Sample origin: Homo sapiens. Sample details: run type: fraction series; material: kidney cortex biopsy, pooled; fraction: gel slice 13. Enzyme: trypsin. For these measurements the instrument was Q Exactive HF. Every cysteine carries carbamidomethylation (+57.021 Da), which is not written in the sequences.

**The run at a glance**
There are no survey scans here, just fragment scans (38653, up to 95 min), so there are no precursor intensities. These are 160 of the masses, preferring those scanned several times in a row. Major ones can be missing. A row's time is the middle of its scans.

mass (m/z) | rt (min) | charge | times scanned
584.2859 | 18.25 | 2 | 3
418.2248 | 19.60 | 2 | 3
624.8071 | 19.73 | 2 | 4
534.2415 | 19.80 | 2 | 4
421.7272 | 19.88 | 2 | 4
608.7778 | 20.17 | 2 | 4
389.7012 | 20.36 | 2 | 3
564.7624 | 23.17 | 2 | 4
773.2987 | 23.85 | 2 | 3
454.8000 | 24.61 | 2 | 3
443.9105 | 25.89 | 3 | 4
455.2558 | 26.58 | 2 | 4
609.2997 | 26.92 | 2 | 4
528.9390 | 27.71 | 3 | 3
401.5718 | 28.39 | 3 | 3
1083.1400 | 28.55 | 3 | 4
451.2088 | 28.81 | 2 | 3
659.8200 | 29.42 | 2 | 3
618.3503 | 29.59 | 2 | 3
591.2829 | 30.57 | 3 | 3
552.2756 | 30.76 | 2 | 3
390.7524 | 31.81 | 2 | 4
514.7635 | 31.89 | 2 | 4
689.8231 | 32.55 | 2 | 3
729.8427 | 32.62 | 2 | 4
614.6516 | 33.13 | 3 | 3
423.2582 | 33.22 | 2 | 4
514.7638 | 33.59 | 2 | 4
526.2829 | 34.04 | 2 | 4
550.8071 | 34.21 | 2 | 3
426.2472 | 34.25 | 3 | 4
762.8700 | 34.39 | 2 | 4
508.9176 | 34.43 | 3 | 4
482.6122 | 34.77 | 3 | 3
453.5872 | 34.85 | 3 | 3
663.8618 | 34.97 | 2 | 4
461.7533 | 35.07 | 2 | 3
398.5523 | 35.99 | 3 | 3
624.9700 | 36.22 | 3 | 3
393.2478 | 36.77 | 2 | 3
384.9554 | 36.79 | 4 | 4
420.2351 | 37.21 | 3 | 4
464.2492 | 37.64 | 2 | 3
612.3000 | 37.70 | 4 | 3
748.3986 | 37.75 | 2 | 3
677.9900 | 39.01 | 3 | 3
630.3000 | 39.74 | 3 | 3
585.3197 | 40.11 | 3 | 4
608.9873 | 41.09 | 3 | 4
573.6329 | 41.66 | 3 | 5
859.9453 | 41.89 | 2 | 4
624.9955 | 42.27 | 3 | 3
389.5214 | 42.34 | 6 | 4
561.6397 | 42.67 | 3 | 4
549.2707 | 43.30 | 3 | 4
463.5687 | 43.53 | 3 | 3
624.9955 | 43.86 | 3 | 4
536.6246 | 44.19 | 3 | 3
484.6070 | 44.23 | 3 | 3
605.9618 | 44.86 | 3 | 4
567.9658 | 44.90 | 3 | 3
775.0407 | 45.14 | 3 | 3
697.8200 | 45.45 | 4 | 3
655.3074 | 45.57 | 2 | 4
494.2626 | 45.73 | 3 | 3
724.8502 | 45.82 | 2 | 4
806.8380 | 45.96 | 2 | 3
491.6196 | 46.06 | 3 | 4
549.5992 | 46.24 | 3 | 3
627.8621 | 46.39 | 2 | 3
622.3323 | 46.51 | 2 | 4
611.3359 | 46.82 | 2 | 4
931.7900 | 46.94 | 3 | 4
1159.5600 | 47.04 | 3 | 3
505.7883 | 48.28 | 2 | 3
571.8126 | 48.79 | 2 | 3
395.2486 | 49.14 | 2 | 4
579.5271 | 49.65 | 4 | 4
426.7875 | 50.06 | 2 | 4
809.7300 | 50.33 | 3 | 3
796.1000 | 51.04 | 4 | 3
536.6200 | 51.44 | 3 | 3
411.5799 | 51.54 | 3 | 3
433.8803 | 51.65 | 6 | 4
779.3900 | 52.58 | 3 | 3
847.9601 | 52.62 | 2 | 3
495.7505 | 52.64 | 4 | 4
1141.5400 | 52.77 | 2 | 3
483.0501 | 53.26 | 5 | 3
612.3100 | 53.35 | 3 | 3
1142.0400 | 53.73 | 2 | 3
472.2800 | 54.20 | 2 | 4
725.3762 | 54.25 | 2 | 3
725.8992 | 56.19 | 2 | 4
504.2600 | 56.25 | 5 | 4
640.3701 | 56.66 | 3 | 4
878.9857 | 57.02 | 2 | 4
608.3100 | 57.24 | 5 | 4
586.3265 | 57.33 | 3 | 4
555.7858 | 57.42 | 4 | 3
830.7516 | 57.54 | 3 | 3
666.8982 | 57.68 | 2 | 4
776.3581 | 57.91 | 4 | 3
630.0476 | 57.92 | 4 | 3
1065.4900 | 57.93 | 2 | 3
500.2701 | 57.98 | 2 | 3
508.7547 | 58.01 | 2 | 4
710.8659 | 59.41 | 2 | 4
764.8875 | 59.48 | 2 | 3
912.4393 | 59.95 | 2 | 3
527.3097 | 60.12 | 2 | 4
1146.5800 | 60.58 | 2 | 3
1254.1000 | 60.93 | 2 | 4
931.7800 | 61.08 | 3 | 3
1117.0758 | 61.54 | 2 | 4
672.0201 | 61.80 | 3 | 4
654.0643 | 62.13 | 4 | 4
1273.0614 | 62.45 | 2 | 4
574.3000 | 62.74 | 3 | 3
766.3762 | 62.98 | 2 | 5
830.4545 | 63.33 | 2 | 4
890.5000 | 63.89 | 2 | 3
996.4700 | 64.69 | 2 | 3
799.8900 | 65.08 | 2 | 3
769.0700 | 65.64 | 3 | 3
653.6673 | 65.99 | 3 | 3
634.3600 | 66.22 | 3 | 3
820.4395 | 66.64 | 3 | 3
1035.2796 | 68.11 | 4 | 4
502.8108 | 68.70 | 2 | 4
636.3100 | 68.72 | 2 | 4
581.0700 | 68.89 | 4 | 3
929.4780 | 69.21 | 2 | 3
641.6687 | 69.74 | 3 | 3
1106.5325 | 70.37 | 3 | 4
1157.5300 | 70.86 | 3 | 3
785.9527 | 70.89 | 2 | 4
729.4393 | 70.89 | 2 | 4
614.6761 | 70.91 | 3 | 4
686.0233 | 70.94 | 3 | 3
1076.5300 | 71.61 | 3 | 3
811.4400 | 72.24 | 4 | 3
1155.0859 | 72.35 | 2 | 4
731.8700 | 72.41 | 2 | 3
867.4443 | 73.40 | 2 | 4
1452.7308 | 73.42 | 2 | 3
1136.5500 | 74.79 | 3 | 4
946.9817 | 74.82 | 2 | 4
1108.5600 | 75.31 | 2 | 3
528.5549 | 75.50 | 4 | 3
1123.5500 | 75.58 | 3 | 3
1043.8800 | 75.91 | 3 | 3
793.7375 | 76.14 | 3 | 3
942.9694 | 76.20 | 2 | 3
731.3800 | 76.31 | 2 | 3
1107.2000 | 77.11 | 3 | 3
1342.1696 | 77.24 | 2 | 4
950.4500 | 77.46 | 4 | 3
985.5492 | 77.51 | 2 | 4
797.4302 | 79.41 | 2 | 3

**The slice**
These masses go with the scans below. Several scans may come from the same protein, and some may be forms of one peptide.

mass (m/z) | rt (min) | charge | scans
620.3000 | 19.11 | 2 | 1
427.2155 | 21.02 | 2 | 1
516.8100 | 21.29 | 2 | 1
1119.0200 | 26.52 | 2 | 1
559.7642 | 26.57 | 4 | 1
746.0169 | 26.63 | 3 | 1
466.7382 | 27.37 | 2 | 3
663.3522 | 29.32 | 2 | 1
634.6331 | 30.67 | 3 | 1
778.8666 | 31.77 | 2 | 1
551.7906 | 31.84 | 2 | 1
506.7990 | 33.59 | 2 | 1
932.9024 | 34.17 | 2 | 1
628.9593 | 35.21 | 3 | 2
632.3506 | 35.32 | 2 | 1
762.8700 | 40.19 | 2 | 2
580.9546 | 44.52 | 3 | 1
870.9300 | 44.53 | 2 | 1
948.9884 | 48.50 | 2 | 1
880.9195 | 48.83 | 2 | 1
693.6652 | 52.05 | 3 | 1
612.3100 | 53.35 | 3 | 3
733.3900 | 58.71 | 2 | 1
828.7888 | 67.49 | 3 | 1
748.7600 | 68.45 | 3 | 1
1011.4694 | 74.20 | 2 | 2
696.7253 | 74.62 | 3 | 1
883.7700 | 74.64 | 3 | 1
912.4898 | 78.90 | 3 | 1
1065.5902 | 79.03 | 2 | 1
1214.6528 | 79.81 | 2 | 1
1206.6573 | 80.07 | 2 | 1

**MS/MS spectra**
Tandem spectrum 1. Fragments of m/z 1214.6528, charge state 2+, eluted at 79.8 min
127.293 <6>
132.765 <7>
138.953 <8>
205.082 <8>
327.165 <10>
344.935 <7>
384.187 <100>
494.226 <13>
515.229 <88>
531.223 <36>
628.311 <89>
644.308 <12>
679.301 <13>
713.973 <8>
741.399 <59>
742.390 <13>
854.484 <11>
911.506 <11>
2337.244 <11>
Annotation:
| m/z | ion |
|---|---|
| 327.165 | b4 |
| 384.187 | b5 |
| 494.226 | y4 |
| 515.229 | b6 |
| 628.311 | b7 |
| 679.301 | y6 |
| 741.399 | b8 |
| 854.484 | b9 |
| 911.506 | b10 |
Matches:
* [Acetyl]-AAAAGMLLLGLLQAGGSVLGQAM[Oxidation]EK [probable]
Protein: Lanosterol 14-alpha demethylase (CYP51A1, Q16850)

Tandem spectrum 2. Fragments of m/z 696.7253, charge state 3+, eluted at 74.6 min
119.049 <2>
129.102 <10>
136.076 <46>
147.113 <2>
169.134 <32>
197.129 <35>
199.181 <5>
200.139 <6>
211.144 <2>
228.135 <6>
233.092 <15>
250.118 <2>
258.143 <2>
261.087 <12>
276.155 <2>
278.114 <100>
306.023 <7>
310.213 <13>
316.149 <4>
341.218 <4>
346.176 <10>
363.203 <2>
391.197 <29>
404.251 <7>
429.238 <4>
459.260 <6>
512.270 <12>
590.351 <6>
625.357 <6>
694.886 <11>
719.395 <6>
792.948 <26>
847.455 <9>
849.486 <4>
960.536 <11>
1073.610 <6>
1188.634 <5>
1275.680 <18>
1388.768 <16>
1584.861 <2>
Annotation:
| m/z | ion |
|---|---|
| 129.102 | y1-H2O |
| 136.076 | imm(Y) |
| 147.113 | y1 |
| 169.134 | internal PV-CO |
| 197.129 | internal PV |
| 200.139 | internal NI-CO |
| 211.144 | internal IP |
| 228.135 | internal NI |
| 250.118 | a2 |
| 258.143 | y2-H2O |
| 261.087 | b2-NH3 |
| 276.155 | y2 |
| 278.114 | b2 |
| 310.213 | internal IPV |
| 316.149 | internal LSD |
| 341.218 | internal NII |
| 363.203 | a3 |
| 391.197 | b3 |
| 404.251 | y3 |
| 429.238 | internal LSDI |
| 512.270 | internal PVLSD |
| 590.351 | y5 |
| 625.357 | internal PVLSDI |
| 694.886 | y12++ |
| 719.395 | y6 |
| 792.948 | y14++ |
| 847.455 | y7 |
| 849.486 | y15++ |
| 960.536 | y8 |
| 1275.680 | y11 |
| 1388.768 | y12 |
Matches:
* YNIIPVLSDILQESVKEK [confident]
Protein: V-type proton ATPase subunit H (ATP6V1H, Q9UI12)

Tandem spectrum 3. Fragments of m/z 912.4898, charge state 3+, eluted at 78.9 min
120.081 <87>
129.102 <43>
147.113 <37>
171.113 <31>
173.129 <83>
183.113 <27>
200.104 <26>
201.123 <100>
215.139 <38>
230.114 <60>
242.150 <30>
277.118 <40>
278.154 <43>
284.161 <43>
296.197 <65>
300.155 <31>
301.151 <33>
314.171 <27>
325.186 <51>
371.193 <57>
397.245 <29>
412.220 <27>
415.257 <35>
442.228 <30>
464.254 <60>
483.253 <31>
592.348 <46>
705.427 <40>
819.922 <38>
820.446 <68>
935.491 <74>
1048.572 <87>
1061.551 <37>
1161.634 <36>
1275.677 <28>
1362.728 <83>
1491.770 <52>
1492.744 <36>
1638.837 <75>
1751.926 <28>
Annotation:
| m/z | ion |
|---|---|
| 120.081 | imm(F) |
| 129.102 | y1-H2O |
| 147.113 | y1 |
| 171.113 | internal GL |
| 173.129 | a2 |
| 183.113 | b2-H2O |
| 200.104 | internal QA |
| 201.123 | b2 |
| 215.139 | internal LT |
| 230.114 | internal TQ |
| 242.150 | internal AGL |
| 277.118 | internal FE |
| 278.154 | y2 |
| 296.197 | b3-H2O |
| 300.155 | internal GLE |
| 301.151 | internal TQA |
| 314.171 | internal LEA |
| 371.193 | internal AGLE |
| 397.245 | b4-H2O |
| 415.257 | b4 |
| 464.254 | y4 |
| 592.348 | y5 |
| 705.427 | y6 |
| 819.922 | y14++ |
| 820.446 | y7 |
| 935.491 | y8 |
| 1048.572 | y9 |
| 1061.551 | y19++ |
| 1161.634 | y10 |
| 1275.677 | y11 |
| 1362.728 | y12 |
| 1491.770 | y13 |
| 1638.837 | y14 |
| 1751.926 | y15 |
Matches:
* ISLTQAGLEALFESNLLDDLKSVMK [confident]
Protein: 26S proteasome non-ATPase regulatory subunit 5 (PSMD5, Q16401)

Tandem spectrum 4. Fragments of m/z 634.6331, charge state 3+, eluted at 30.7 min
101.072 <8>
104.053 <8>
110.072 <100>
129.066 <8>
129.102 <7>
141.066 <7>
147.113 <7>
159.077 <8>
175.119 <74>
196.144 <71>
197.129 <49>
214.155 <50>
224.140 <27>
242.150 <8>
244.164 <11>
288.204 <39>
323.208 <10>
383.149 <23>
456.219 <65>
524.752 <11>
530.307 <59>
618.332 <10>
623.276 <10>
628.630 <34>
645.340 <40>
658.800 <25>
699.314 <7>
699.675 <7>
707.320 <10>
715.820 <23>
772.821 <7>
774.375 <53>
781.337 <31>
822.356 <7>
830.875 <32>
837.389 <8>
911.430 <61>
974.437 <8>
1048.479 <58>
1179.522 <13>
Annotation:
| m/z | ion |
|---|---|
| 101.072 | a1 |
| 104.053 | imm(M) |
| 110.072 | imm(H) |
| 175.119 | y1 |
| 214.155 | a2 |
| 224.140 | b2-H2O |
| 242.150 | b2 |
| 323.208 | b3-H2O |
| 383.149 | internal MNH |
| 456.219 | y7++ |
| 524.752 | y8++ |
| 530.307 | y4 |
| 628.630 | p-H2O+++ |
| 645.340 | y5 |
| 658.800 | y10++ |
| 715.820 | y11++ |
| 772.821 | y12-NH3++ |
| 774.375 | y6 |
| 781.337 | y12++ |
| 822.356 | y13-NH3++ |
| 830.875 | y13++ |
| 911.430 | y7 |
| 974.437 | b8-NH3 |
| 1048.479 | y8 |
| 1179.522 | y9 |
Matches:
* QLVMNHMHHEDQQVR [confident]
Protein: V-type proton ATPase subunit H (ATP6V1H, Q9UI12)

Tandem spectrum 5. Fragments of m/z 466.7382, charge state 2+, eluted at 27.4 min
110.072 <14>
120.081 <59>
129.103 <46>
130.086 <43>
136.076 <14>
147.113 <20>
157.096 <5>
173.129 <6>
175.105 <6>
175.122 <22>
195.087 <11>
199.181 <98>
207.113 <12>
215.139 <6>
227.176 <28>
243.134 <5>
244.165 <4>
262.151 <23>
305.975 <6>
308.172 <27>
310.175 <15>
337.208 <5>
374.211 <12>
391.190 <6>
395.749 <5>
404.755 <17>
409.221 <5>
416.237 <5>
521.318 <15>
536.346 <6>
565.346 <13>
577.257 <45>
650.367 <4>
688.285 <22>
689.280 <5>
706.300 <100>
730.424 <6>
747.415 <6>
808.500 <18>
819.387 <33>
Annotation:
| m/z | ion |
|---|---|
| 175.122 | y1 |
| 199.181 | a2 |
| 215.139 | internal LE-CO |
| 227.176 | b2 |
| 243.134 | internal LE |
| 262.151 | y2 |
| 391.190 | y3 |
| 577.257 | y5 |
| 688.285 | y6-H2O |
| 689.280 | y6-NH3 |
| 706.300 | y6 |
| 819.387 | y7 |
Matches:
* LLEGEESR [confident]
Protein: Vimentin (VIM, P08670) (or a close relative)

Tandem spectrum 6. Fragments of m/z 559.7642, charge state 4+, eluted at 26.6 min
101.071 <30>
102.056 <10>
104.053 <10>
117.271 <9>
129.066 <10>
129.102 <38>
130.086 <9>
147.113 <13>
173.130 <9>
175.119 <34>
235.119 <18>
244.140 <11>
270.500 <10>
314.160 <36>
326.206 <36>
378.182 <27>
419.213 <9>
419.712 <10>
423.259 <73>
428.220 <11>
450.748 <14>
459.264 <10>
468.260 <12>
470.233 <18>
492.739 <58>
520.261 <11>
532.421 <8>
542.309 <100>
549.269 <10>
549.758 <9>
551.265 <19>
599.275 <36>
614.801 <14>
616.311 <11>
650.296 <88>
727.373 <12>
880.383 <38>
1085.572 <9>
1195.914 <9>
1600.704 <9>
Annotation:
| m/z | ion |
|---|---|
| 101.071 | imm(Q) |
| 102.056 | imm(E) |
| 104.053 | imm(M) |
| 129.102 | y1-H2O |
| 130.086 | y1-NH3 |
| 147.113 | y1 |
| 244.140 | b2 |
| 378.182 | y3 |
| 419.213 | b7-H2O++ |
| 419.712 | b7-NH3++ |
| 428.220 | b7++ |
| 470.233 | b4 |
| 492.739 | b8++ |
| 599.275 | b5 |
| 614.801 | b10++ |
| 650.296 | y6 |
| 727.373 | b6 |
| 880.383 | y8 |
Matches:
* RSPEEKQEMLQTEGSQCAK [confident]
Protein: V-type proton ATPase subunit H (ATP6V1H, Q9UI12)

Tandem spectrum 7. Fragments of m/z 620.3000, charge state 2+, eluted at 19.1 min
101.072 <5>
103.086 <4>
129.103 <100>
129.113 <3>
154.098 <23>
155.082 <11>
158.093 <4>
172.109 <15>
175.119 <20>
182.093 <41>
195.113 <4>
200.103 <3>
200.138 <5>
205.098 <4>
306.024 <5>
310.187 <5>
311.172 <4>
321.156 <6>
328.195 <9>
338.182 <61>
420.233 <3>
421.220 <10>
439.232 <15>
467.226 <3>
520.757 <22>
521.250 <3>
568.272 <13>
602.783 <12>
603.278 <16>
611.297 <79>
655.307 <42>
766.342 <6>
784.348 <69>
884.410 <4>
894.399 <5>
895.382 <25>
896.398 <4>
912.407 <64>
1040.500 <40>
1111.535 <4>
Annotation:
| m/z | ion |
|---|---|
| 101.072 | a1 |
| 129.113 | imm(R) |
| 158.093 | y1-NH3 |
| 172.109 | a2 |
| 175.119 | y1 |
| 182.093 | b2-H2O |
| 200.103 | b2 |
| 200.138 | internal AK |
| 310.187 | b3-H2O |
| 311.172 | b3-NH3 |
| 321.156 | y2-NH3 |
| 328.195 | b3 |
| 338.182 | y2 |
| 439.232 | b4-NH3 |
| 467.226 | y3 |
| 520.757 | y8++ |
| 568.272 | y4 |
| 611.297 | p-H2O++ |
| 655.307 | y5 |
| 766.342 | y6-H2O |
| 784.348 | y6 |
| 884.410 | b8-H2O |
| 894.399 | y7-H2O |
| 895.382 | y7-NH3 |
| 912.407 | y7 |
| 1040.500 | y8 |
| 1111.535 | y9 |
Matches:
* QAKQESTEYR [confident]
Protein: Vimentin (VIM, P08670)

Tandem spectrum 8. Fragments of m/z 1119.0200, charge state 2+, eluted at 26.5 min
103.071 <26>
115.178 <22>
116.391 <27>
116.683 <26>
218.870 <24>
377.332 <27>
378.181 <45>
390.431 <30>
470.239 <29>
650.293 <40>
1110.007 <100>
Annotation:
| m/z | ion |
|---|---|
| 378.181 | y3 |
| 470.239 | b4 |
| 650.293 | y6 |
| 1110.007 | p-NH3++ |
Matches:
* RSPEEKQEMLQTEGSQCAK picked at isotope +1 [possible]
Protein: V-type proton ATPase subunit H (ATP6V1H, Q9UI12), if the peptide is right

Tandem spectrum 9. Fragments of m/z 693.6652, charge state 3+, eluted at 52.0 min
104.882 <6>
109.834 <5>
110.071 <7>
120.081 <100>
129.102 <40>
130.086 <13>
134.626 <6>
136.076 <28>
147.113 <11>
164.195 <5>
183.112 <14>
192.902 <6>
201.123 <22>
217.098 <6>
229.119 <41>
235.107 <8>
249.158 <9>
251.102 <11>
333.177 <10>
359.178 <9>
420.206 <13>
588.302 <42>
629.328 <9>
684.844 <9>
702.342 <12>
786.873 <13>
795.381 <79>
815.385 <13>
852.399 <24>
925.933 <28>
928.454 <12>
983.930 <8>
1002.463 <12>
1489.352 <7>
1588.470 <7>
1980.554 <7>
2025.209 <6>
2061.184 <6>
Annotation:
| m/z | ion |
|---|---|
| 120.081 | imm(F) |
| 129.102 | y1-H2O |
| 130.086 | y1-NH3 |
| 136.076 | imm(Y) |
| 147.113 | y1 |
| 201.123 | a2 |
| 229.119 | b2 |
| 333.177 | y3 |
| 420.206 | y4 |
| 588.302 | y6 |
| 702.342 | y7 |
| 786.873 | y14-NH3++ |
| 795.381 | y14++ |
| 852.399 | y15++ |
| 925.933 | y16++ |
Matches:
* LDFNPDRYLQDNPASGEK [probable]
Protein: Lanosterol 14-alpha demethylase (CYP51A1, Q16850)

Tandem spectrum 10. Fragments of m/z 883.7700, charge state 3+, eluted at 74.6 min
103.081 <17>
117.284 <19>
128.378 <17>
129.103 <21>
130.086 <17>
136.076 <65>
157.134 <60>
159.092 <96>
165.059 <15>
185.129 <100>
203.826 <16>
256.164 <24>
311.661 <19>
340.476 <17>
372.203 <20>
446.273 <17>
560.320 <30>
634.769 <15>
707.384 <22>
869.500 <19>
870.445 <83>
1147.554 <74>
Annotation:
| m/z | ion |
|---|---|
| 129.103 | y1-H2O |
| 130.086 | y1-NH3 |
| 136.076 | imm(Y) |
| 157.134 | a2 |
| 159.092 | imm(W) |
| 185.129 | b2 |
| 256.164 | b3 |
| 372.203 | internal WGK |
| 446.273 | y3 |
| 560.320 | y4 |
| 707.384 | y5 |
| 869.500 | b8 |
| 870.445 | y6 |
| 1147.554 | y8 |
Matches:
* LAAWGKELMEGSDLNYYFNWIK picked at isotope +1 [probable]
Protein: V-type proton ATPase subunit H (ATP6V1H, Q9UI12)

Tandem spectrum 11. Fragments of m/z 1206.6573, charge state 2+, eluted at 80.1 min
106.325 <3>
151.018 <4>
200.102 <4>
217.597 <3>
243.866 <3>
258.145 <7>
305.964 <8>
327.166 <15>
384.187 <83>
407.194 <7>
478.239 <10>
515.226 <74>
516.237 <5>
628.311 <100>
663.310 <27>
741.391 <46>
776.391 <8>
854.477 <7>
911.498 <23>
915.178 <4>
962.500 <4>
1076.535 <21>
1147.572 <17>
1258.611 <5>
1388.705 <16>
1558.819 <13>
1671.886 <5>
Against scan 1, the neutral mass is about 15.99 Da lighter. The peaks in common include scan 1's b4, b5, b6, b7, b8, b9 and b10. Moved by the same mass: scan 1's y6 to 663.310.
Annotation:
| m/z | ion |
|---|---|
| 200.102 | internal QA |
| 258.145 | y2-H2O |
| 327.166 | b4 |
| 384.187 | b5 |
| 407.194 | y3 |
| 515.226 | b6 |
| 628.311 | b7 |
| 663.310 | y6 |
| 741.391 | b8 |
| 776.391 | y7 |
| 854.477 | b9 |
| 911.498 | b10 |
| 962.500 | y9 |
| 1076.535 | y11 |
| 1147.572 | y12 |
| 1258.611 | y13-NH3 |
| 1388.705 | y14 |
| 1558.819 | y16 |
| 1671.886 | y17 |
Matches:
* [Acetyl]-AAAAGMLLLGLLQAGGSVLGQAMEK [confident]
Protein: Lanosterol 14-alpha demethylase (CYP51A1, Q16850)

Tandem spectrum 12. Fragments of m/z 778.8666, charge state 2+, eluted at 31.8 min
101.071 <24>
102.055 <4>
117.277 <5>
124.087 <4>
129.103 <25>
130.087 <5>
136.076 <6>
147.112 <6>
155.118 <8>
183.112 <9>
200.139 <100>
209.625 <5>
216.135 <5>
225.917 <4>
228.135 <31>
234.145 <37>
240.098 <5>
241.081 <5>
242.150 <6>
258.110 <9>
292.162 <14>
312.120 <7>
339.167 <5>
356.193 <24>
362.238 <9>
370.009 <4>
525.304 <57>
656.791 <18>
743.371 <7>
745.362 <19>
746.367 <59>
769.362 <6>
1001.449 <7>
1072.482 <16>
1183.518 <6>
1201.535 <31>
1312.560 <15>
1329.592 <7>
Annotation:
| m/z | ion |
|---|---|
| 101.071 | imm(Q) |
| 102.055 | imm(E) |
| 129.103 | y1-H2O |
| 130.087 | y1-NH3 |
| 136.076 | imm(Y) |
| 147.112 | y1 |
| 200.139 | a2 |
| 216.135 | y2-H2O |
| 228.135 | b2 |
| 234.145 | y2 |
| 240.098 | internal QE-H2O |
| 242.150 | internal LQ |
| 258.110 | internal QE |
| 292.162 | internal YK |
| 339.167 | b3-NH3 |
| 356.193 | b3 |
| 362.238 | y3 |
| 525.304 | y4 |
| 656.791 | y10-NH3++ |
| 743.371 | y5 |
| 1001.449 | y7 |
| 1072.482 | y8 |
| 1183.518 | y9-H2O |
| 1201.535 | y9 |
| 1312.560 | y10-NH3 |
| 1329.592 | y10 |
Matches:
* NLQEAEEW[Dioxidation]YKSK [probable]
Protein: Vimentin (VIM, P08670) (or a close relative)

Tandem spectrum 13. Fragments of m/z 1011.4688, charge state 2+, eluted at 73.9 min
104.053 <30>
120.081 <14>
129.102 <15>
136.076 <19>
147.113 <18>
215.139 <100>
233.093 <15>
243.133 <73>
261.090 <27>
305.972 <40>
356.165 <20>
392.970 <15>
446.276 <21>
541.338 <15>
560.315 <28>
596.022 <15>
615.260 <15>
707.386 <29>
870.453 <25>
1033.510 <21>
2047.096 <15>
Annotation:
| m/z | ion |
|---|---|
| 104.053 | imm(M) |
| 120.081 | imm(F) |
| 129.102 | y1-H2O |
| 136.076 | imm(Y) |
| 147.113 | y1 |
| 215.139 | a2 |
| 233.093 | internal ME-CO |
| 243.133 | b2 |
| 261.090 | internal ME |
| 356.165 | b3-H2O |
| 446.276 | y3 |
| 560.315 | y4 |
| 707.386 | y5 |
| 870.453 | y6 |
| 1033.510 | y7 |
Matches:
* ELMEGSDLNYYFNWIK [probable]
Protein: V-type proton ATPase subunit H (ATP6V1H, Q9UI12)

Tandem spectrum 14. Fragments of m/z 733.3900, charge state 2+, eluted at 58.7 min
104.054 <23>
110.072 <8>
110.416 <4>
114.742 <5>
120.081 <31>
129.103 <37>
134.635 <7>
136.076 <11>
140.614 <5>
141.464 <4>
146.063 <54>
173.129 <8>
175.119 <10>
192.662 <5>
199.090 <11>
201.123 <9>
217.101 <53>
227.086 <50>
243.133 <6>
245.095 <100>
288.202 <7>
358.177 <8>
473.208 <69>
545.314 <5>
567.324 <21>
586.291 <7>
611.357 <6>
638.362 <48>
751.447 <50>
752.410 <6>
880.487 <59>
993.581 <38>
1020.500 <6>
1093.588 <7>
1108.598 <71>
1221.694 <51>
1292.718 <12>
Annotation:
| m/z | ion |
|---|---|
| 104.054 | imm(M) |
| 129.103 | y1-H2O |
| 136.076 | imm(Y) |
| 146.063 | a1 |
| 217.101 | a2 |
| 227.086 | b2-H2O |
| 243.133 | internal IE |
| 245.095 | b2 |
| 358.177 | b3 |
| 473.208 | b4 |
| 567.324 | y4 |
| 586.291 | b5 |
| 638.362 | y5 |
| 751.447 | y6 |
| 880.487 | y7 |
| 993.581 | y8 |
| 1108.598 | y9 |
| 1221.694 | y10 |
| 1292.718 | y11 |
Matches:
* [Acetyl]-MALDIEIATYRK [likely]
Protein: Vimentin (VIM, P08670) (or a close relative), if the peptide is right

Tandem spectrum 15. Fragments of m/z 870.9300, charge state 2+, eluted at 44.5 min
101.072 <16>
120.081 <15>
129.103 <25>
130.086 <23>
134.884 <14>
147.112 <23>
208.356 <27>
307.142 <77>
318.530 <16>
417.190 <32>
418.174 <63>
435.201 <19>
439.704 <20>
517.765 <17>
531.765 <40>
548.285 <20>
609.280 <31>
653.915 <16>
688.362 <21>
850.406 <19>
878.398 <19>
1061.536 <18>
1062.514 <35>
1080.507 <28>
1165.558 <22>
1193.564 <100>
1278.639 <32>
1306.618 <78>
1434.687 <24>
Annotation:
| m/z | ion |
|---|---|
| 101.072 | imm(Q) |
| 129.103 | y1-H2O |
| 130.086 | y1-NH3 |
| 147.112 | y1 |
| 307.142 | y2 |
| 417.190 | y3-H2O |
| 418.174 | y3-NH3 |
| 435.201 | y3 |
| 439.704 | b7++ |
| 531.765 | b9++ |
| 548.285 | y4 |
| 850.406 | a7 |
| 878.398 | b7 |
| 1062.514 | b9 |
| 1080.507 | y9-NH3 |
| 1165.558 | a10 |
| 1193.564 | b10 |
| 1434.687 | b12 |
Matches:
* ETRQEYALAMIQCK [probable]
Protein: V-type proton ATPase subunit H (ATP6V1H, Q9UI12)

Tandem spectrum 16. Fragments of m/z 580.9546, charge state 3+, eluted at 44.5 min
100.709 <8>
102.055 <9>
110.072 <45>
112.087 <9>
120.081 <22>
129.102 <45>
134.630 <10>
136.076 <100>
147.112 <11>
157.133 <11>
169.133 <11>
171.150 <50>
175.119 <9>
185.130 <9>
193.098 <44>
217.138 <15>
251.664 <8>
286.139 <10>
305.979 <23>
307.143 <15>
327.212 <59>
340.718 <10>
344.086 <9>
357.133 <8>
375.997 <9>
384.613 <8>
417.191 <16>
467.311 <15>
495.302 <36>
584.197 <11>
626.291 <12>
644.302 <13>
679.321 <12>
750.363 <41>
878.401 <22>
Same neutral mass as scan 15, at another charge and at about the same time. Recurring here: that scan's b7, y1 and y2.
Annotation:
| m/z | ion |
|---|---|
| 102.055 | a1 |
| 112.087 | imm(R-NH3) |
| 129.102 | y1-H2O |
| 136.076 | imm(Y) |
| 147.112 | y1 |
| 307.143 | y2 |
| 417.191 | y3-H2O |
| 626.291 | b5-H2O |
| 644.302 | b5 |
| 679.321 | y5 |
| 750.363 | y6 |
| 878.401 | b7 |
Matches:
* ETRQEYALAMIQCK [probable]
Protein: V-type proton ATPase subunit H (ATP6V1H, Q9UI12)

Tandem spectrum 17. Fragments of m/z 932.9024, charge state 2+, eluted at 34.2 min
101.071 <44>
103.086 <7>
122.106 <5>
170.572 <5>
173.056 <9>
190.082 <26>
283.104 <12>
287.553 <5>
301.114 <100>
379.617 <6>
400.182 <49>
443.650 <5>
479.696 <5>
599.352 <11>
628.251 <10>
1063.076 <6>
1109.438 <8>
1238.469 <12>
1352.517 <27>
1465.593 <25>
Annotation:
| m/z | ion |
|---|---|
| 101.071 | imm(Q) |
| 173.056 | b2 |
| 283.104 | b3-H2O |
| 301.114 | b3 |
| 400.182 | b4 |
| 628.251 | y5 |
| 1109.438 | y9 |
| 1238.469 | y10 |
| 1352.517 | y11 |
| 1465.593 | y12 |
Matches:
* DGQVINETS[Formyl]QHHDDLE [unlikely]
* DGQVINET[Formyl]SQHHDDLE [unlikely]
The peaks do not settle the modification site.
Protein: Vimentin (VIM, P08670), if the peptide is right

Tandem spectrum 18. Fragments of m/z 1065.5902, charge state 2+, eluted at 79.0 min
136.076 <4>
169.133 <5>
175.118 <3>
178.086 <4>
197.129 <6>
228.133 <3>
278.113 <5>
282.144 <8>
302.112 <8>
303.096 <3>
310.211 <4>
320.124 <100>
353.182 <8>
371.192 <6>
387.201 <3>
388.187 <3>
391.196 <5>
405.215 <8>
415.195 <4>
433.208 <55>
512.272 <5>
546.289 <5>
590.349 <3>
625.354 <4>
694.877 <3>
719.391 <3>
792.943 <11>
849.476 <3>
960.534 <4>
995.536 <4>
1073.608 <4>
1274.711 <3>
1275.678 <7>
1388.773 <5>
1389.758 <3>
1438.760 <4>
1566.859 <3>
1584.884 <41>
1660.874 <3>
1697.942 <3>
Against scan 2, this peptide measures about 42.01 Da heavier. Recurring here: scan 2's y5, y6, y8, y11, y12, y12++, y14++ and y15++. Shifted by that mass: scan 2's b2 to 320.124, b3 to 433.208.
Annotation:
| m/z | ion |
|---|---|
| 136.076 | imm(Y) |
| 169.133 | internal PV-CO |
| 178.086 | a1 |
| 197.129 | internal PV |
| 228.133 | internal NI |
| 302.112 | b2-H2O |
| 303.096 | b2-NH3 |
| 310.211 | internal IPV |
| 320.124 | b2 |
| 353.182 | internal LQE-H2O |
| 371.192 | internal LQE |
| 405.215 | a3 |
| 415.195 | b3-H2O |
| 433.208 | b3 |
| 512.272 | internal PVLSD |
| 546.289 | b4 |
| 590.349 | y5 |
| 625.354 | internal PVLSDI |
| 694.877 | y12++ |
| 719.391 | y6 |
| 792.943 | y14++ |
| 849.476 | y15++ |
| 960.534 | y8 |
| 1073.608 | y9 |
| 1275.678 | y11 |
| 1388.773 | y12 |
| 1566.859 | y14-H2O |
| 1584.884 | y14 |
| 1697.942 | y15 |
Matches:
* [Acetyl]-YNIIPVLSDILQESVKEK [likely]
Protein: V-type proton ATPase subunit H (ATP6V1H, Q9UI12), if the peptide is right

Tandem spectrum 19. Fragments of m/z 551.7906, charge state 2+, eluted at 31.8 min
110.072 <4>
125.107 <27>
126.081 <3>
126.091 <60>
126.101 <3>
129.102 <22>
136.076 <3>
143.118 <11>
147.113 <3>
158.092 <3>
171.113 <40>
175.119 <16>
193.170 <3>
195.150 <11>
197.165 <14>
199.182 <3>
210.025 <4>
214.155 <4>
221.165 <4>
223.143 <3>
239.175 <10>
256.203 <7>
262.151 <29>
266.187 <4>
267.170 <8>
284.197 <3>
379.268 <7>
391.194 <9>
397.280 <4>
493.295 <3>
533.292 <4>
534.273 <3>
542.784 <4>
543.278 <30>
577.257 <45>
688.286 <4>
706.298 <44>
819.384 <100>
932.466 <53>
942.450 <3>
Compared with scan 5, this peptide measures about 170.10 Da heavier. The peaks in common include that scan's y1, y2, y3, y5, y6 and y7. Moved by the same mass: scan 5's b2 to 397.280 (b3 here).
Annotation:
| m/z | ion |
|---|---|
| 143.118 | a1 |
| 158.092 | y1-NH3 |
| 171.113 | b1 |
| 175.119 | y1 |
| 256.203 | a2 |
| 262.151 | y2 |
| 266.187 | b2-H2O |
| 267.170 | b2-NH3 |
| 284.197 | b2 |
| 379.268 | b3-H2O |
| 391.194 | y3 |
| 397.280 | b3 |
| 542.784 | p-H2O++ |
| 543.278 | p-NH3++ |
| 577.257 | y5 |
| 688.286 | y6-H2O |
| 706.298 | y6 |
| 819.384 | y7 |
| 932.466 | y8 |
Matches:
* [Acetyl]-KLLEGEESR [probable]
Protein: Vimentin (VIM, P08670) (or a close relative)

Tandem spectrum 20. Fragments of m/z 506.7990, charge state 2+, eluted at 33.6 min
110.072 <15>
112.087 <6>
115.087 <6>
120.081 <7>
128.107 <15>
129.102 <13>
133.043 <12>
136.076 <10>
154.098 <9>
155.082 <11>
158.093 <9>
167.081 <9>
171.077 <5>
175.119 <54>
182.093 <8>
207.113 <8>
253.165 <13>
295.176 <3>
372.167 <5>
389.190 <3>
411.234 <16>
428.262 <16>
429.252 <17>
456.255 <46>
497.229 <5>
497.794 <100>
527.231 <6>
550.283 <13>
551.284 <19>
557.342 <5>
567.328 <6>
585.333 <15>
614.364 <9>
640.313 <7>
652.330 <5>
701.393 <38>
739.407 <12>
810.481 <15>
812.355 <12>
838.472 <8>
Annotation:
| m/z | ion |
|---|---|
| 112.087 | imm(R-NH3) |
| 128.107 | a1 |
| 155.082 | internal PG |
| 158.093 | y1-NH3 |
| 175.119 | y1 |
| 295.176 | b2-NH3 |
| 411.234 | y4-NH3 |
| 428.262 | y4 |
| 429.252 | y8++ |
| 497.794 | p-H2O++ |
| 557.342 | a5 |
| 567.328 | b5-H2O |
| 585.333 | b5 |
| 614.364 | y6 |
| 701.393 | y7 |
| 739.407 | b7 |
| 810.481 | a8 |
| 838.472 | b8 |
Matches:
* [Acetyl]-LRSSVPGVR [probable]
Protein: Vimentin (VIM, P08670)

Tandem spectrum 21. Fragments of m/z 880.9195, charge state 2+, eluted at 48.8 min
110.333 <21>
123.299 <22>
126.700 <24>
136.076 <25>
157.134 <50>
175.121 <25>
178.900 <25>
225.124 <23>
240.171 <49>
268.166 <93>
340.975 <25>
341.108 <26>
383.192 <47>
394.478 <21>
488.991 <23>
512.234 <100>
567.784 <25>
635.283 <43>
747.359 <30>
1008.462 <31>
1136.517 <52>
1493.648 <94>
Annotation:
| m/z | ion |
|---|---|
| 175.121 | y1 |
| 240.171 | a2 |
| 268.166 | b2 |
| 383.192 | b3 |
| 512.234 | b4 |
| 635.283 | y5 |
| 1008.462 | y8 |
| 1136.517 | y9 |
| 1493.648 | y12 |
Matches:
* [Delta:H(2)C(2)]-LQDEIQNMKEEMAR [probable]
Protein: Vimentin (VIM, P08670)

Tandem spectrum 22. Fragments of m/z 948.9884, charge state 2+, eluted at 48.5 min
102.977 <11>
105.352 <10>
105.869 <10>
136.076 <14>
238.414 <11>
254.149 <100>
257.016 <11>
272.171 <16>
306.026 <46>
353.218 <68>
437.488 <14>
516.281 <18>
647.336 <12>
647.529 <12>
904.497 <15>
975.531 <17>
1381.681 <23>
Annotation:
| m/z | ion |
|---|---|
| 136.076 | imm(Y) |
| 254.149 | b2 |
| 272.171 | y2 |
| 353.218 | b3 |
| 516.281 | b4 |
| 904.497 | y8 |
| 975.531 | y9 |
| 1381.681 | y12 |
Matches:
* [Delta:H(2)C(2)]-INVYYNEAAGNKYVPR [possible]
Protein: Tubulin beta-2A chain (TUBB2A, Q13885), if the peptide is right

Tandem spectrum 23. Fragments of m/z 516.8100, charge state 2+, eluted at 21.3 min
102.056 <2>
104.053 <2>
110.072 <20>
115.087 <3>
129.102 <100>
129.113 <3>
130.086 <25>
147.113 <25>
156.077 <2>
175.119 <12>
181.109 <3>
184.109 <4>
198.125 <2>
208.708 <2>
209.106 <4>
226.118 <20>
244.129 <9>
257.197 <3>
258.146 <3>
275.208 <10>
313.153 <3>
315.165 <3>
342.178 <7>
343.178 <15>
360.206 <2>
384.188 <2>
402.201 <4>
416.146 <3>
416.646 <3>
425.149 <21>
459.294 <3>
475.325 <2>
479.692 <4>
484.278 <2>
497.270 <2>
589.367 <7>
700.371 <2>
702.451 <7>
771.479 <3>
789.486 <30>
Annotation:
| m/z | ion |
|---|---|
| 129.102 | y1-H2O |
| 130.086 | y1-NH3 |
| 147.113 | y1 |
| 226.118 | b2-H2O |
| 244.129 | b2 |
| 257.197 | y2-H2O |
| 275.208 | y2 |
| 313.153 | b3-H2O |
| 315.165 | internal SIN |
| 402.201 | internal SINS |
| 459.294 | y8++ |
| 475.325 | y4 |
| 589.367 | y5 |
| 702.451 | y6 |
| 771.479 | y7-H2O |
| 789.486 | y7 |
Matches:
* DKSINSLKK [probable]
Protein: Antiviral innate immune response effector IFIT1 (IFIT1, P09914)

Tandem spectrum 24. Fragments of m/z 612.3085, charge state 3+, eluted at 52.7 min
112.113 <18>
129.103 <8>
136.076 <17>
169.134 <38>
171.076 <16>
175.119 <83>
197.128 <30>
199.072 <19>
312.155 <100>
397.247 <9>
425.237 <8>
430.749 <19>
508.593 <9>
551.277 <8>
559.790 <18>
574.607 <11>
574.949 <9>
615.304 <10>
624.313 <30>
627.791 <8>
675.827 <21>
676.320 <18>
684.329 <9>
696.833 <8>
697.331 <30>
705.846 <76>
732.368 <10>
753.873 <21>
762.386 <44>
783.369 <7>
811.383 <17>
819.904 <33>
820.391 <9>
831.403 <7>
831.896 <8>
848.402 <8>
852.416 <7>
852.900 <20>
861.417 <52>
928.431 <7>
Annotation:
| m/z | ion |
|---|---|
| 112.113 | a1 |
| 136.076 | imm(Y) |
| 169.134 | a2 |
| 175.119 | y1 |
| 197.128 | b2 |
| 312.155 | b3 |
| 397.247 | a4 |
| 425.237 | b4 |
| 430.749 | y6++ |
| 508.593 | y11+++ |
| 551.277 | y8-NH3++ |
| 559.790 | y8++ |
| 615.304 | y9-H2O++ |
| 624.313 | y9++ |
| 696.833 | y10-H2O++ |
| 697.331 | y10-NH3++ |
| 705.846 | y10++ |
| 753.873 | y11-NH3++ |
| 762.386 | y11++ |
| 811.383 | y12-NH3++ |
| 819.904 | y12++ |
| 848.402 | y13++ |
Matches:
* [Delta:H(2)C(2)]-LGDLYEEEMRELRR [likely]
Protein: Vimentin (VIM, P08670), if the peptide is right

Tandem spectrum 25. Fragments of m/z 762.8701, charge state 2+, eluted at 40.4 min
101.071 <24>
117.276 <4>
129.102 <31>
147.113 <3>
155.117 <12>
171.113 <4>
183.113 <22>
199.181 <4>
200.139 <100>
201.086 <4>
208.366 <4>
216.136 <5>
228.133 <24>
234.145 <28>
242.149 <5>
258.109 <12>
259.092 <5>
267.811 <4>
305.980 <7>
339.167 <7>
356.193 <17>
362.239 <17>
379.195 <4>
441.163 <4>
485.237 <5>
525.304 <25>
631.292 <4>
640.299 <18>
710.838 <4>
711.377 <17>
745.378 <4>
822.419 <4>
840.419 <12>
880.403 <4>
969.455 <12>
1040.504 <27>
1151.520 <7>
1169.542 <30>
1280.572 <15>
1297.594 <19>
Against scan 12, this peptide measures about 31.99 Da lighter. The peaks in common include scan 12's b2, b3, y1, y2, y3 and y4. Moved by the same mass: scan 12's y5 to 711.377, y7 to 969.455, y8 to 1040.504, y9 to 1169.542, y10 to 1297.594.
Annotation:
| m/z | ion |
|---|---|
| 101.071 | imm(Q) |
| 129.102 | y1-H2O |
| 147.113 | y1 |
| 200.139 | a2 |
| 201.086 | internal EA |
| 216.136 | y2-H2O |
| 228.133 | b2 |
| 234.145 | y2 |
| 242.149 | internal LQ |
| 258.109 | internal QE |
| 259.092 | internal EE |
| 339.167 | b3-NH3 |
| 356.193 | b3 |
| 362.239 | y3 |
| 379.195 | internal YKS |
| 485.237 | b4 |
| 525.304 | y4 |
| 640.299 | y10-H2O++ |
| 711.377 | y5 |
| 822.419 | y6-H2O |
| 840.419 | y6 |
| 969.455 | y7 |
| 1040.504 | y8 |
| 1151.520 | y9-H2O |
| 1169.542 | y9 |
| 1280.572 | y10-NH3 |
| 1297.594 | y10 |
Matches:
* NLQEAEEWYKSK [confident]
Protein: Vimentin (VIM, P08670) (or a close relative)

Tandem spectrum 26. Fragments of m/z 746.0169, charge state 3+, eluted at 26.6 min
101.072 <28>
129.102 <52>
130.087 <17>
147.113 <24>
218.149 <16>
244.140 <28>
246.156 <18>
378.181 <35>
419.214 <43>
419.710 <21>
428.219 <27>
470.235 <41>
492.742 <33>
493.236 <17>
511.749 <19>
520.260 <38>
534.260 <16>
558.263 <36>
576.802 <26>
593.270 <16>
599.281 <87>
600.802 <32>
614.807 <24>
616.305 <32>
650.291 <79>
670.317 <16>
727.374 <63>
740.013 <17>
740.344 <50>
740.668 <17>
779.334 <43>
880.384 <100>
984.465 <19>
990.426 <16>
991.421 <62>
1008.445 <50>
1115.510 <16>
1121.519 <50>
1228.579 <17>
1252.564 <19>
The same neutral mass as scan 6, in a different charge state and at about the same time. Recurring here: that scan's b6, b7++, b8++, b10++, y1, y3, y6 and y8.
Annotation:
| m/z | ion |
|---|---|
| 101.072 | imm(Q) |
| 129.102 | y1-H2O |
| 130.087 | y1-NH3 |
| 147.113 | y1 |
| 218.149 | y2 |
| 244.140 | b2 |
| 378.181 | y3 |
| 419.214 | b7-H2O++ |
| 419.710 | b7-NH3++ |
| 428.219 | b7++ |
| 470.235 | b4 |
| 492.742 | b8++ |
| 558.263 | b9++ |
| 593.270 | y5 |
| 599.281 | b5 |
| 614.807 | b10++ |
| 650.291 | y6 |
| 670.317 | b11-NH3++ |
| 727.374 | b6 |
| 740.013 | p-H2O+++ |
| 740.344 | p-NH3+++ |
| 779.334 | y7 |
| 880.384 | y8 |
| 984.465 | b8 |
| 990.426 | y9-H2O |
| 991.421 | y9-NH3 |
| 1008.445 | y9 |
| 1115.510 | b9 |
| 1121.519 | y10 |
| 1228.579 | b10 |
| 1252.564 | y11 |
Matches:
* RSPEEKQEMLQTEGSQCAK [confident]
Protein: V-type proton ATPase subunit H (ATP6V1H, Q9UI12)

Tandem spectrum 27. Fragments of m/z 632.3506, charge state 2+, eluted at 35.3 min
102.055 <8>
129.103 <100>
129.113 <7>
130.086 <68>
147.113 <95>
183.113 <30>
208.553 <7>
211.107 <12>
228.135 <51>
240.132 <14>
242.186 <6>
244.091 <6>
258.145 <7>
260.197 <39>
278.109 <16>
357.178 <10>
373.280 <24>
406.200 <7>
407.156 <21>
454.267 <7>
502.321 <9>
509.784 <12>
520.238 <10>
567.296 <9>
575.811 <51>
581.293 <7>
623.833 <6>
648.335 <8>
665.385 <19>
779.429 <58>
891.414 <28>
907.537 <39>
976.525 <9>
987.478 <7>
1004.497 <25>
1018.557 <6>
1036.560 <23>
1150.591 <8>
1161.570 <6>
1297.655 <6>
Annotation:
| m/z | ion |
|---|---|
| 102.055 | imm(E) |
| 129.103 | y1-H2O |
| 130.086 | y1-NH3 |
| 147.113 | y1 |
| 211.107 | b2-NH3 |
| 228.135 | b2 |
| 240.132 | internal EK-H2O |
| 242.186 | y2-H2O |
| 244.091 | internal NE |
| 258.145 | internal EK |
| 260.197 | y2 |
| 357.178 | b3 |
| 373.280 | y3 |
| 406.200 | internal YEL |
| 407.156 | internal NYE |
| 454.267 | y7++ |
| 502.321 | y4 |
| 509.784 | y8-H2O++ |
| 520.238 | internal NYEL |
| 567.296 | y9-NH3++ |
| 575.811 | y9++ |
| 581.293 | b5-H2O |
| 623.833 | p-NH3++ |
| 665.385 | y5 |
| 779.429 | y6 |
| 891.414 | b7 |
| 907.537 | y7 |
| 987.478 | b8-NH3 |
| 1004.497 | b8 |
| 1018.557 | y8-H2O |
| 1036.560 | y8 |
| 1150.591 | y9 |
Matches:
* LNEKNYELLK [confident]
Protein: V-type proton ATPase subunit H (ATP6V1H, Q9UI12)

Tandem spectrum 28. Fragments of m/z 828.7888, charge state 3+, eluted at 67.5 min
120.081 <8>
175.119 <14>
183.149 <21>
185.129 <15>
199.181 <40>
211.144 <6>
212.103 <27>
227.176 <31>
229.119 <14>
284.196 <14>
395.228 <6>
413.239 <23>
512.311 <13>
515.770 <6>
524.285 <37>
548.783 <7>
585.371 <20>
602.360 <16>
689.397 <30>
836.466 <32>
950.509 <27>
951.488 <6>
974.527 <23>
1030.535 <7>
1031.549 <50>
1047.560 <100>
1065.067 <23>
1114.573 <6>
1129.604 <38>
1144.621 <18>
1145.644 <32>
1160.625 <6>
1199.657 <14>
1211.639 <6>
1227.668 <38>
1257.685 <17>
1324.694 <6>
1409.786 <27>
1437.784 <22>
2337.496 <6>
Annotation:
| m/z | ion |
|---|---|
| 120.081 | imm(F) |
| 175.119 | y1 |
| 183.149 | internal LP-CO |
| 199.181 | a2 |
| 211.144 | internal LP |
| 212.103 | internal PN |
| 227.176 | b2 |
| 395.228 | b4-H2O |
| 413.239 | b4 |
| 515.770 | y9-NH3++ |
| 524.285 | y9++ |
| 548.783 | b10-H2O++ |
| 602.360 | y5 |
| 689.397 | y6 |
| 836.466 | y7 |
| 950.509 | y8 |
| 1030.535 | y9-NH3 |
| 1047.560 | y9 |
| 1065.067 | y19++ |
| 1114.573 | b10 |
| 1129.604 | y20++ |
| 1160.625 | y10 |
| 1199.657 | a11 |
| 1227.668 | b11 |
| 1257.685 | y11 |
| 1324.694 | b12 |
| 1437.784 | b13 |
Matches:
* LLEGEESRISLPLPNFSSLNLR [confident]
Protein: Vimentin (VIM, P08670)
Probable second peptide in the scan: ALVEVLGPYEPLLSR, 2+, precursor 828.48. Ions: b2 185.129, b3 284.196, b5 512.311, y5 585.371, y8 974.527, y9 1031.549

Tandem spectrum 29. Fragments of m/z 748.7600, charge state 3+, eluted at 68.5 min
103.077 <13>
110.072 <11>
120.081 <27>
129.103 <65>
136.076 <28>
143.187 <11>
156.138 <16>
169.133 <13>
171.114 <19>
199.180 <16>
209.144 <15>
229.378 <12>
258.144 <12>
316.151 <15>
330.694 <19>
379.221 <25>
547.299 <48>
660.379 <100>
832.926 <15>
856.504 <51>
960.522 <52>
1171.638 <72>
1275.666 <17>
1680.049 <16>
Against scan 2, the neutral mass is about 156.10 Da heavier. The peaks in common include that scan's y8 and y11. Shifted by that mass: that scan's b3 to 547.299 (b4 here).
Annotation:
| m/z | ion |
|---|---|
| 129.103 | y1-H2O |
| 136.076 | imm(Y) |
| 258.144 | y2-H2O |
| 316.151 | internal LSD |
| 330.694 | b5++ |
| 379.221 | b6++ |
| 547.299 | b4 |
| 660.379 | b5 |
| 856.504 | b7 |
| 960.522 | y8 |
| 1171.638 | b10 |
| 1275.666 | y11 |
Matches:
* RYNIIPVLSDILQESVKEK [probable]
Protein: V-type proton ATPase subunit H (ATP6V1H, Q9UI12)

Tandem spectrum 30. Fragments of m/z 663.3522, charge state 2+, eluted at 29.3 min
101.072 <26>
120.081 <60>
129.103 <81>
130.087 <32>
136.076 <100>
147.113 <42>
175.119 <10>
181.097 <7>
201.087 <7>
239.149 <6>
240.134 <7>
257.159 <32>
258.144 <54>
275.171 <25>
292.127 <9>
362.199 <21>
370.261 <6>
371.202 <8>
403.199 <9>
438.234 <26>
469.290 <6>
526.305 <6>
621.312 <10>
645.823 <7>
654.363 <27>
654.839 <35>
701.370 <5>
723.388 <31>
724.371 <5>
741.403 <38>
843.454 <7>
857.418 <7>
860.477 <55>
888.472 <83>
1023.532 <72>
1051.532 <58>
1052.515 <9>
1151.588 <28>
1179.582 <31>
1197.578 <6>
Annotation:
| m/z | ion |
|---|---|
| 101.072 | imm(Q) |
| 120.081 | imm(F) |
| 129.103 | y1-H2O |
| 130.087 | y1-NH3 |
| 136.076 | imm(Y) |
| 147.113 | y1 |
| 257.159 | y2-H2O |
| 258.144 | y2-NH3 |
| 275.171 | y2 |
| 292.127 | internal YQ |
| 362.199 | b7-H2O++ |
| 370.261 | a3 |
| 371.202 | b7++ |
| 438.234 | y3 |
| 469.290 | b4 |
| 526.305 | b5 |
| 654.363 | b6 |
| 654.839 | p-NH3++ |
| 723.388 | b7-H2O |
| 724.371 | b7-NH3 |
| 741.403 | b7 |
| 857.418 | y7 |
| 860.477 | a8 |
| 888.472 | b8 |
| 1023.532 | y9-H2O |
| 1051.532 | b9 |
| 1151.588 | y10-H2O |
| 1179.582 | b10 |
Matches:
* RQLAGQSFYQK [confident]
Protein: Filamin-binding LIM protein 1 (FBLIM1, Q8WUP2)

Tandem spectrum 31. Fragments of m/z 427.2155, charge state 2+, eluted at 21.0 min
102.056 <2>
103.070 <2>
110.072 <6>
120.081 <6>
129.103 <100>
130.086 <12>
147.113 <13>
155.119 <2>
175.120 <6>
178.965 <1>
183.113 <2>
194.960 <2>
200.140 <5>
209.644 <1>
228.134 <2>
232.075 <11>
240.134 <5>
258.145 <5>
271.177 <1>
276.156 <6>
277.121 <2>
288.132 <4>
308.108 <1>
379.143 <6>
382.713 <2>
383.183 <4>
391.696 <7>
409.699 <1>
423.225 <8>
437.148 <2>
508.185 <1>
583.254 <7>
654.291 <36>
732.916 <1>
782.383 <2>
Annotation:
| m/z | ion |
|---|---|
| 102.056 | imm(E) |
| 120.081 | imm(F) |
| 129.103 | y1-H2O |
| 130.086 | y1-NH3 |
| 147.113 | y1 |
| 183.113 | b2-NH3 |
| 200.140 | b2 |
| 232.075 | internal AC |
| 258.145 | y2-H2O |
| 271.177 | b3 |
| 276.156 | y2 |
| 277.121 | internal FE |
| 308.108 | internal CF |
| 379.143 | internal ACF |
| 383.183 | y6-NH3++ |
| 391.696 | y6++ |
| 423.225 | y3 |
| 437.148 | internal CFE |
| 508.185 | internal ACFE |
| 583.254 | y4 |
| 654.291 | y5 |
| 782.383 | y6 |
Matches:
* AKACFEK [confident]
Protein: Antiviral innate immune response effector IFIT1 (IFIT1, P09914)

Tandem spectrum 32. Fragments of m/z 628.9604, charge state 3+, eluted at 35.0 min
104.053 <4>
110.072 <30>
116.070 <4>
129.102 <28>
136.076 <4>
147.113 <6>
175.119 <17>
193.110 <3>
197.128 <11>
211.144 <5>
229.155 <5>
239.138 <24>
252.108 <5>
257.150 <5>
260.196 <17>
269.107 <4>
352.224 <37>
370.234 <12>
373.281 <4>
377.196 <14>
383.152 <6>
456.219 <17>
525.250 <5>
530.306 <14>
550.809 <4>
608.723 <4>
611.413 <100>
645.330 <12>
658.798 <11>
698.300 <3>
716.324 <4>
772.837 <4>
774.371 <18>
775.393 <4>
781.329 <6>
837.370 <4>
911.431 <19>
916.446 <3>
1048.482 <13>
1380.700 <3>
Compared with scan 4, the neutral mass is about 17.02 Da lighter. Recurring here: scan 4's y1, y4, y5, y6, y7, y7++, y8 and y10++.
Annotation:
| m/z | ion |
|---|---|
| 104.053 | imm(M) |
| 110.072 | imm(H) |
| 175.119 | y1 |
| 193.110 | y3-NH3++ |
| 197.128 | a2 |
| 456.219 | y7++ |
| 530.306 | y4 |
| 645.330 | y5 |
| 658.798 | y10++ |
| 774.371 | y6 |
| 837.370 | b7 |
| 911.431 | y7 |
| 1048.482 | y8 |
Matches:
* [Gln->pyro-Glu]-QLVMNHMHHEDQQVR [confident]
Protein: V-type proton ATPase subunit H (ATP6V1H, Q9UI12)

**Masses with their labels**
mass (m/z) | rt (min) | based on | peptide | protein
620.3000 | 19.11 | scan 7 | QAKQESTEYR | VIM
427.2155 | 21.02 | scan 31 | AKACFEK | IFIT1
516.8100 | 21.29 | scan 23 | DKSINSLKK | IFIT1
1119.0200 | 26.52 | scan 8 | RSPEEKQEMLQTEGSQCAK picked at isotope +1 (uncertain) | ATP6V1H, if the peptide is right
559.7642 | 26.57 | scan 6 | RSPEEKQEMLQTEGSQCAK | ATP6V1H
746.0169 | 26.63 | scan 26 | RSPEEKQEMLQTEGSQCAK | ATP6V1H
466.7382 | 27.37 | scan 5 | LLEGEESR | VIM (or a close relative)
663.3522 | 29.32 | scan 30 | RQLAGQSFYQK | FBLIM1
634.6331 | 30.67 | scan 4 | QLVMNHMHHEDQQVR | ATP6V1H
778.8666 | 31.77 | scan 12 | NLQEAEEW[Dioxidation]YKSK | VIM (or a close relative)
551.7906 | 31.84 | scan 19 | [Acetyl]-KLLEGEESR | VIM (or a close relative)
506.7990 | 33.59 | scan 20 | [Acetyl]-LRSSVPGVR | VIM
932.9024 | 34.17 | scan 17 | DGQVINETS[Formyl]QHHDDLE (only a guess) | VIM, if the peptide is right
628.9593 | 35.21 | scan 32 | [Gln->pyro-Glu]-QLVMNHMHHEDQQVR | ATP6V1H
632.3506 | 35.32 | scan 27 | LNEKNYELLK | ATP6V1H
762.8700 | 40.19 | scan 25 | NLQEAEEWYKSK | VIM (or a close relative)
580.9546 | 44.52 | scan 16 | ETRQEYALAMIQCK | ATP6V1H
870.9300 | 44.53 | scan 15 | ETRQEYALAMIQCK | ATP6V1H
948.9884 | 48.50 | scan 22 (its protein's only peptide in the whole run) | [Delta:H(2)C(2)]-INVYYNEAAGNKYVPR (only a guess) | TUBB2A, if the peptide is right (rests on one peptide)
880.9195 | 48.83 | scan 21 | [Delta:H(2)C(2)]-LQDEIQNMKEEMAR | VIM
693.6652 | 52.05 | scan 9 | LDFNPDRYLQDNPASGEK | CYP51A1
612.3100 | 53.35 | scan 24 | [Delta:H(2)C(2)]-LGDLYEEEMRELRR (uncertain) | VIM, if the peptide is right
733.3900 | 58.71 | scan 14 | [Acetyl]-MALDIEIATYRK (uncertain) | VIM (or a close relative), if the peptide is right
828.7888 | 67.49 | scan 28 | LLEGEESRISLPLPNFSSLNLR | VIM
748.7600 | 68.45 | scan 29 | RYNIIPVLSDILQESVKEK | ATP6V1H
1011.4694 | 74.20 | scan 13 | ELMEGSDLNYYFNWIK | ATP6V1H
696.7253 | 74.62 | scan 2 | YNIIPVLSDILQESVKEK | ATP6V1H
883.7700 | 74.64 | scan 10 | LAAWGKELMEGSDLNYYFNWIK picked at isotope +1 | ATP6V1H
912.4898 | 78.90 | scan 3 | ISLTQAGLEALFESNLLDDLKSVMK | PSMD5
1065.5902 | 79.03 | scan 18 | [Acetyl]-YNIIPVLSDILQESVKEK (uncertain) | ATP6V1H, if the peptide is right
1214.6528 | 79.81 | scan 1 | [Acetyl]-AAAAGMLLLGLLQAGGSVLGQAM[Oxidation]EK | CYP51A1
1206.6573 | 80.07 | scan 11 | [Acetyl]-AAAAGMLLLGLLQAGGSVLGQAMEK | CYP51A1

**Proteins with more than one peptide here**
- Scans 1, 9 and 11: 2 peptides of Lanosterol 14-alpha demethylase (CYP51A1, Q16850). These scans cover residues 2-26 and 425-442 of its 509 residues.
- Scans 2, 4, 6, 10, 13, 15, 16, 26, 27, 29 and 32: 8 peptides of V-type proton ATPase subunit H (ATP6V1H, Q9UI12). These scans cover residues 57-75, 148-169, 262-280, 300-313, 383-392 and 435-449 of its 483 residues. Scans 8 and 18 may belong here too.
- Scans 5, 7, 12, 19, 20, 21, 25 and 28: 7 peptides of Vimentin (VIM, P08670). These scans cover residues 70-78, 283-294, 311-320, 365-378 and 402-424 of its 466 residues. 3 of the peptides could also come from a close relative. Scans 14, 17 and 24 may belong here too.
- Scans 23 and 31: 2 peptides of Antiviral innate immune response effector IFIT1 (IFIT1, P09914). These scans cover residues 160-166 and 416-424 of its 478 residues.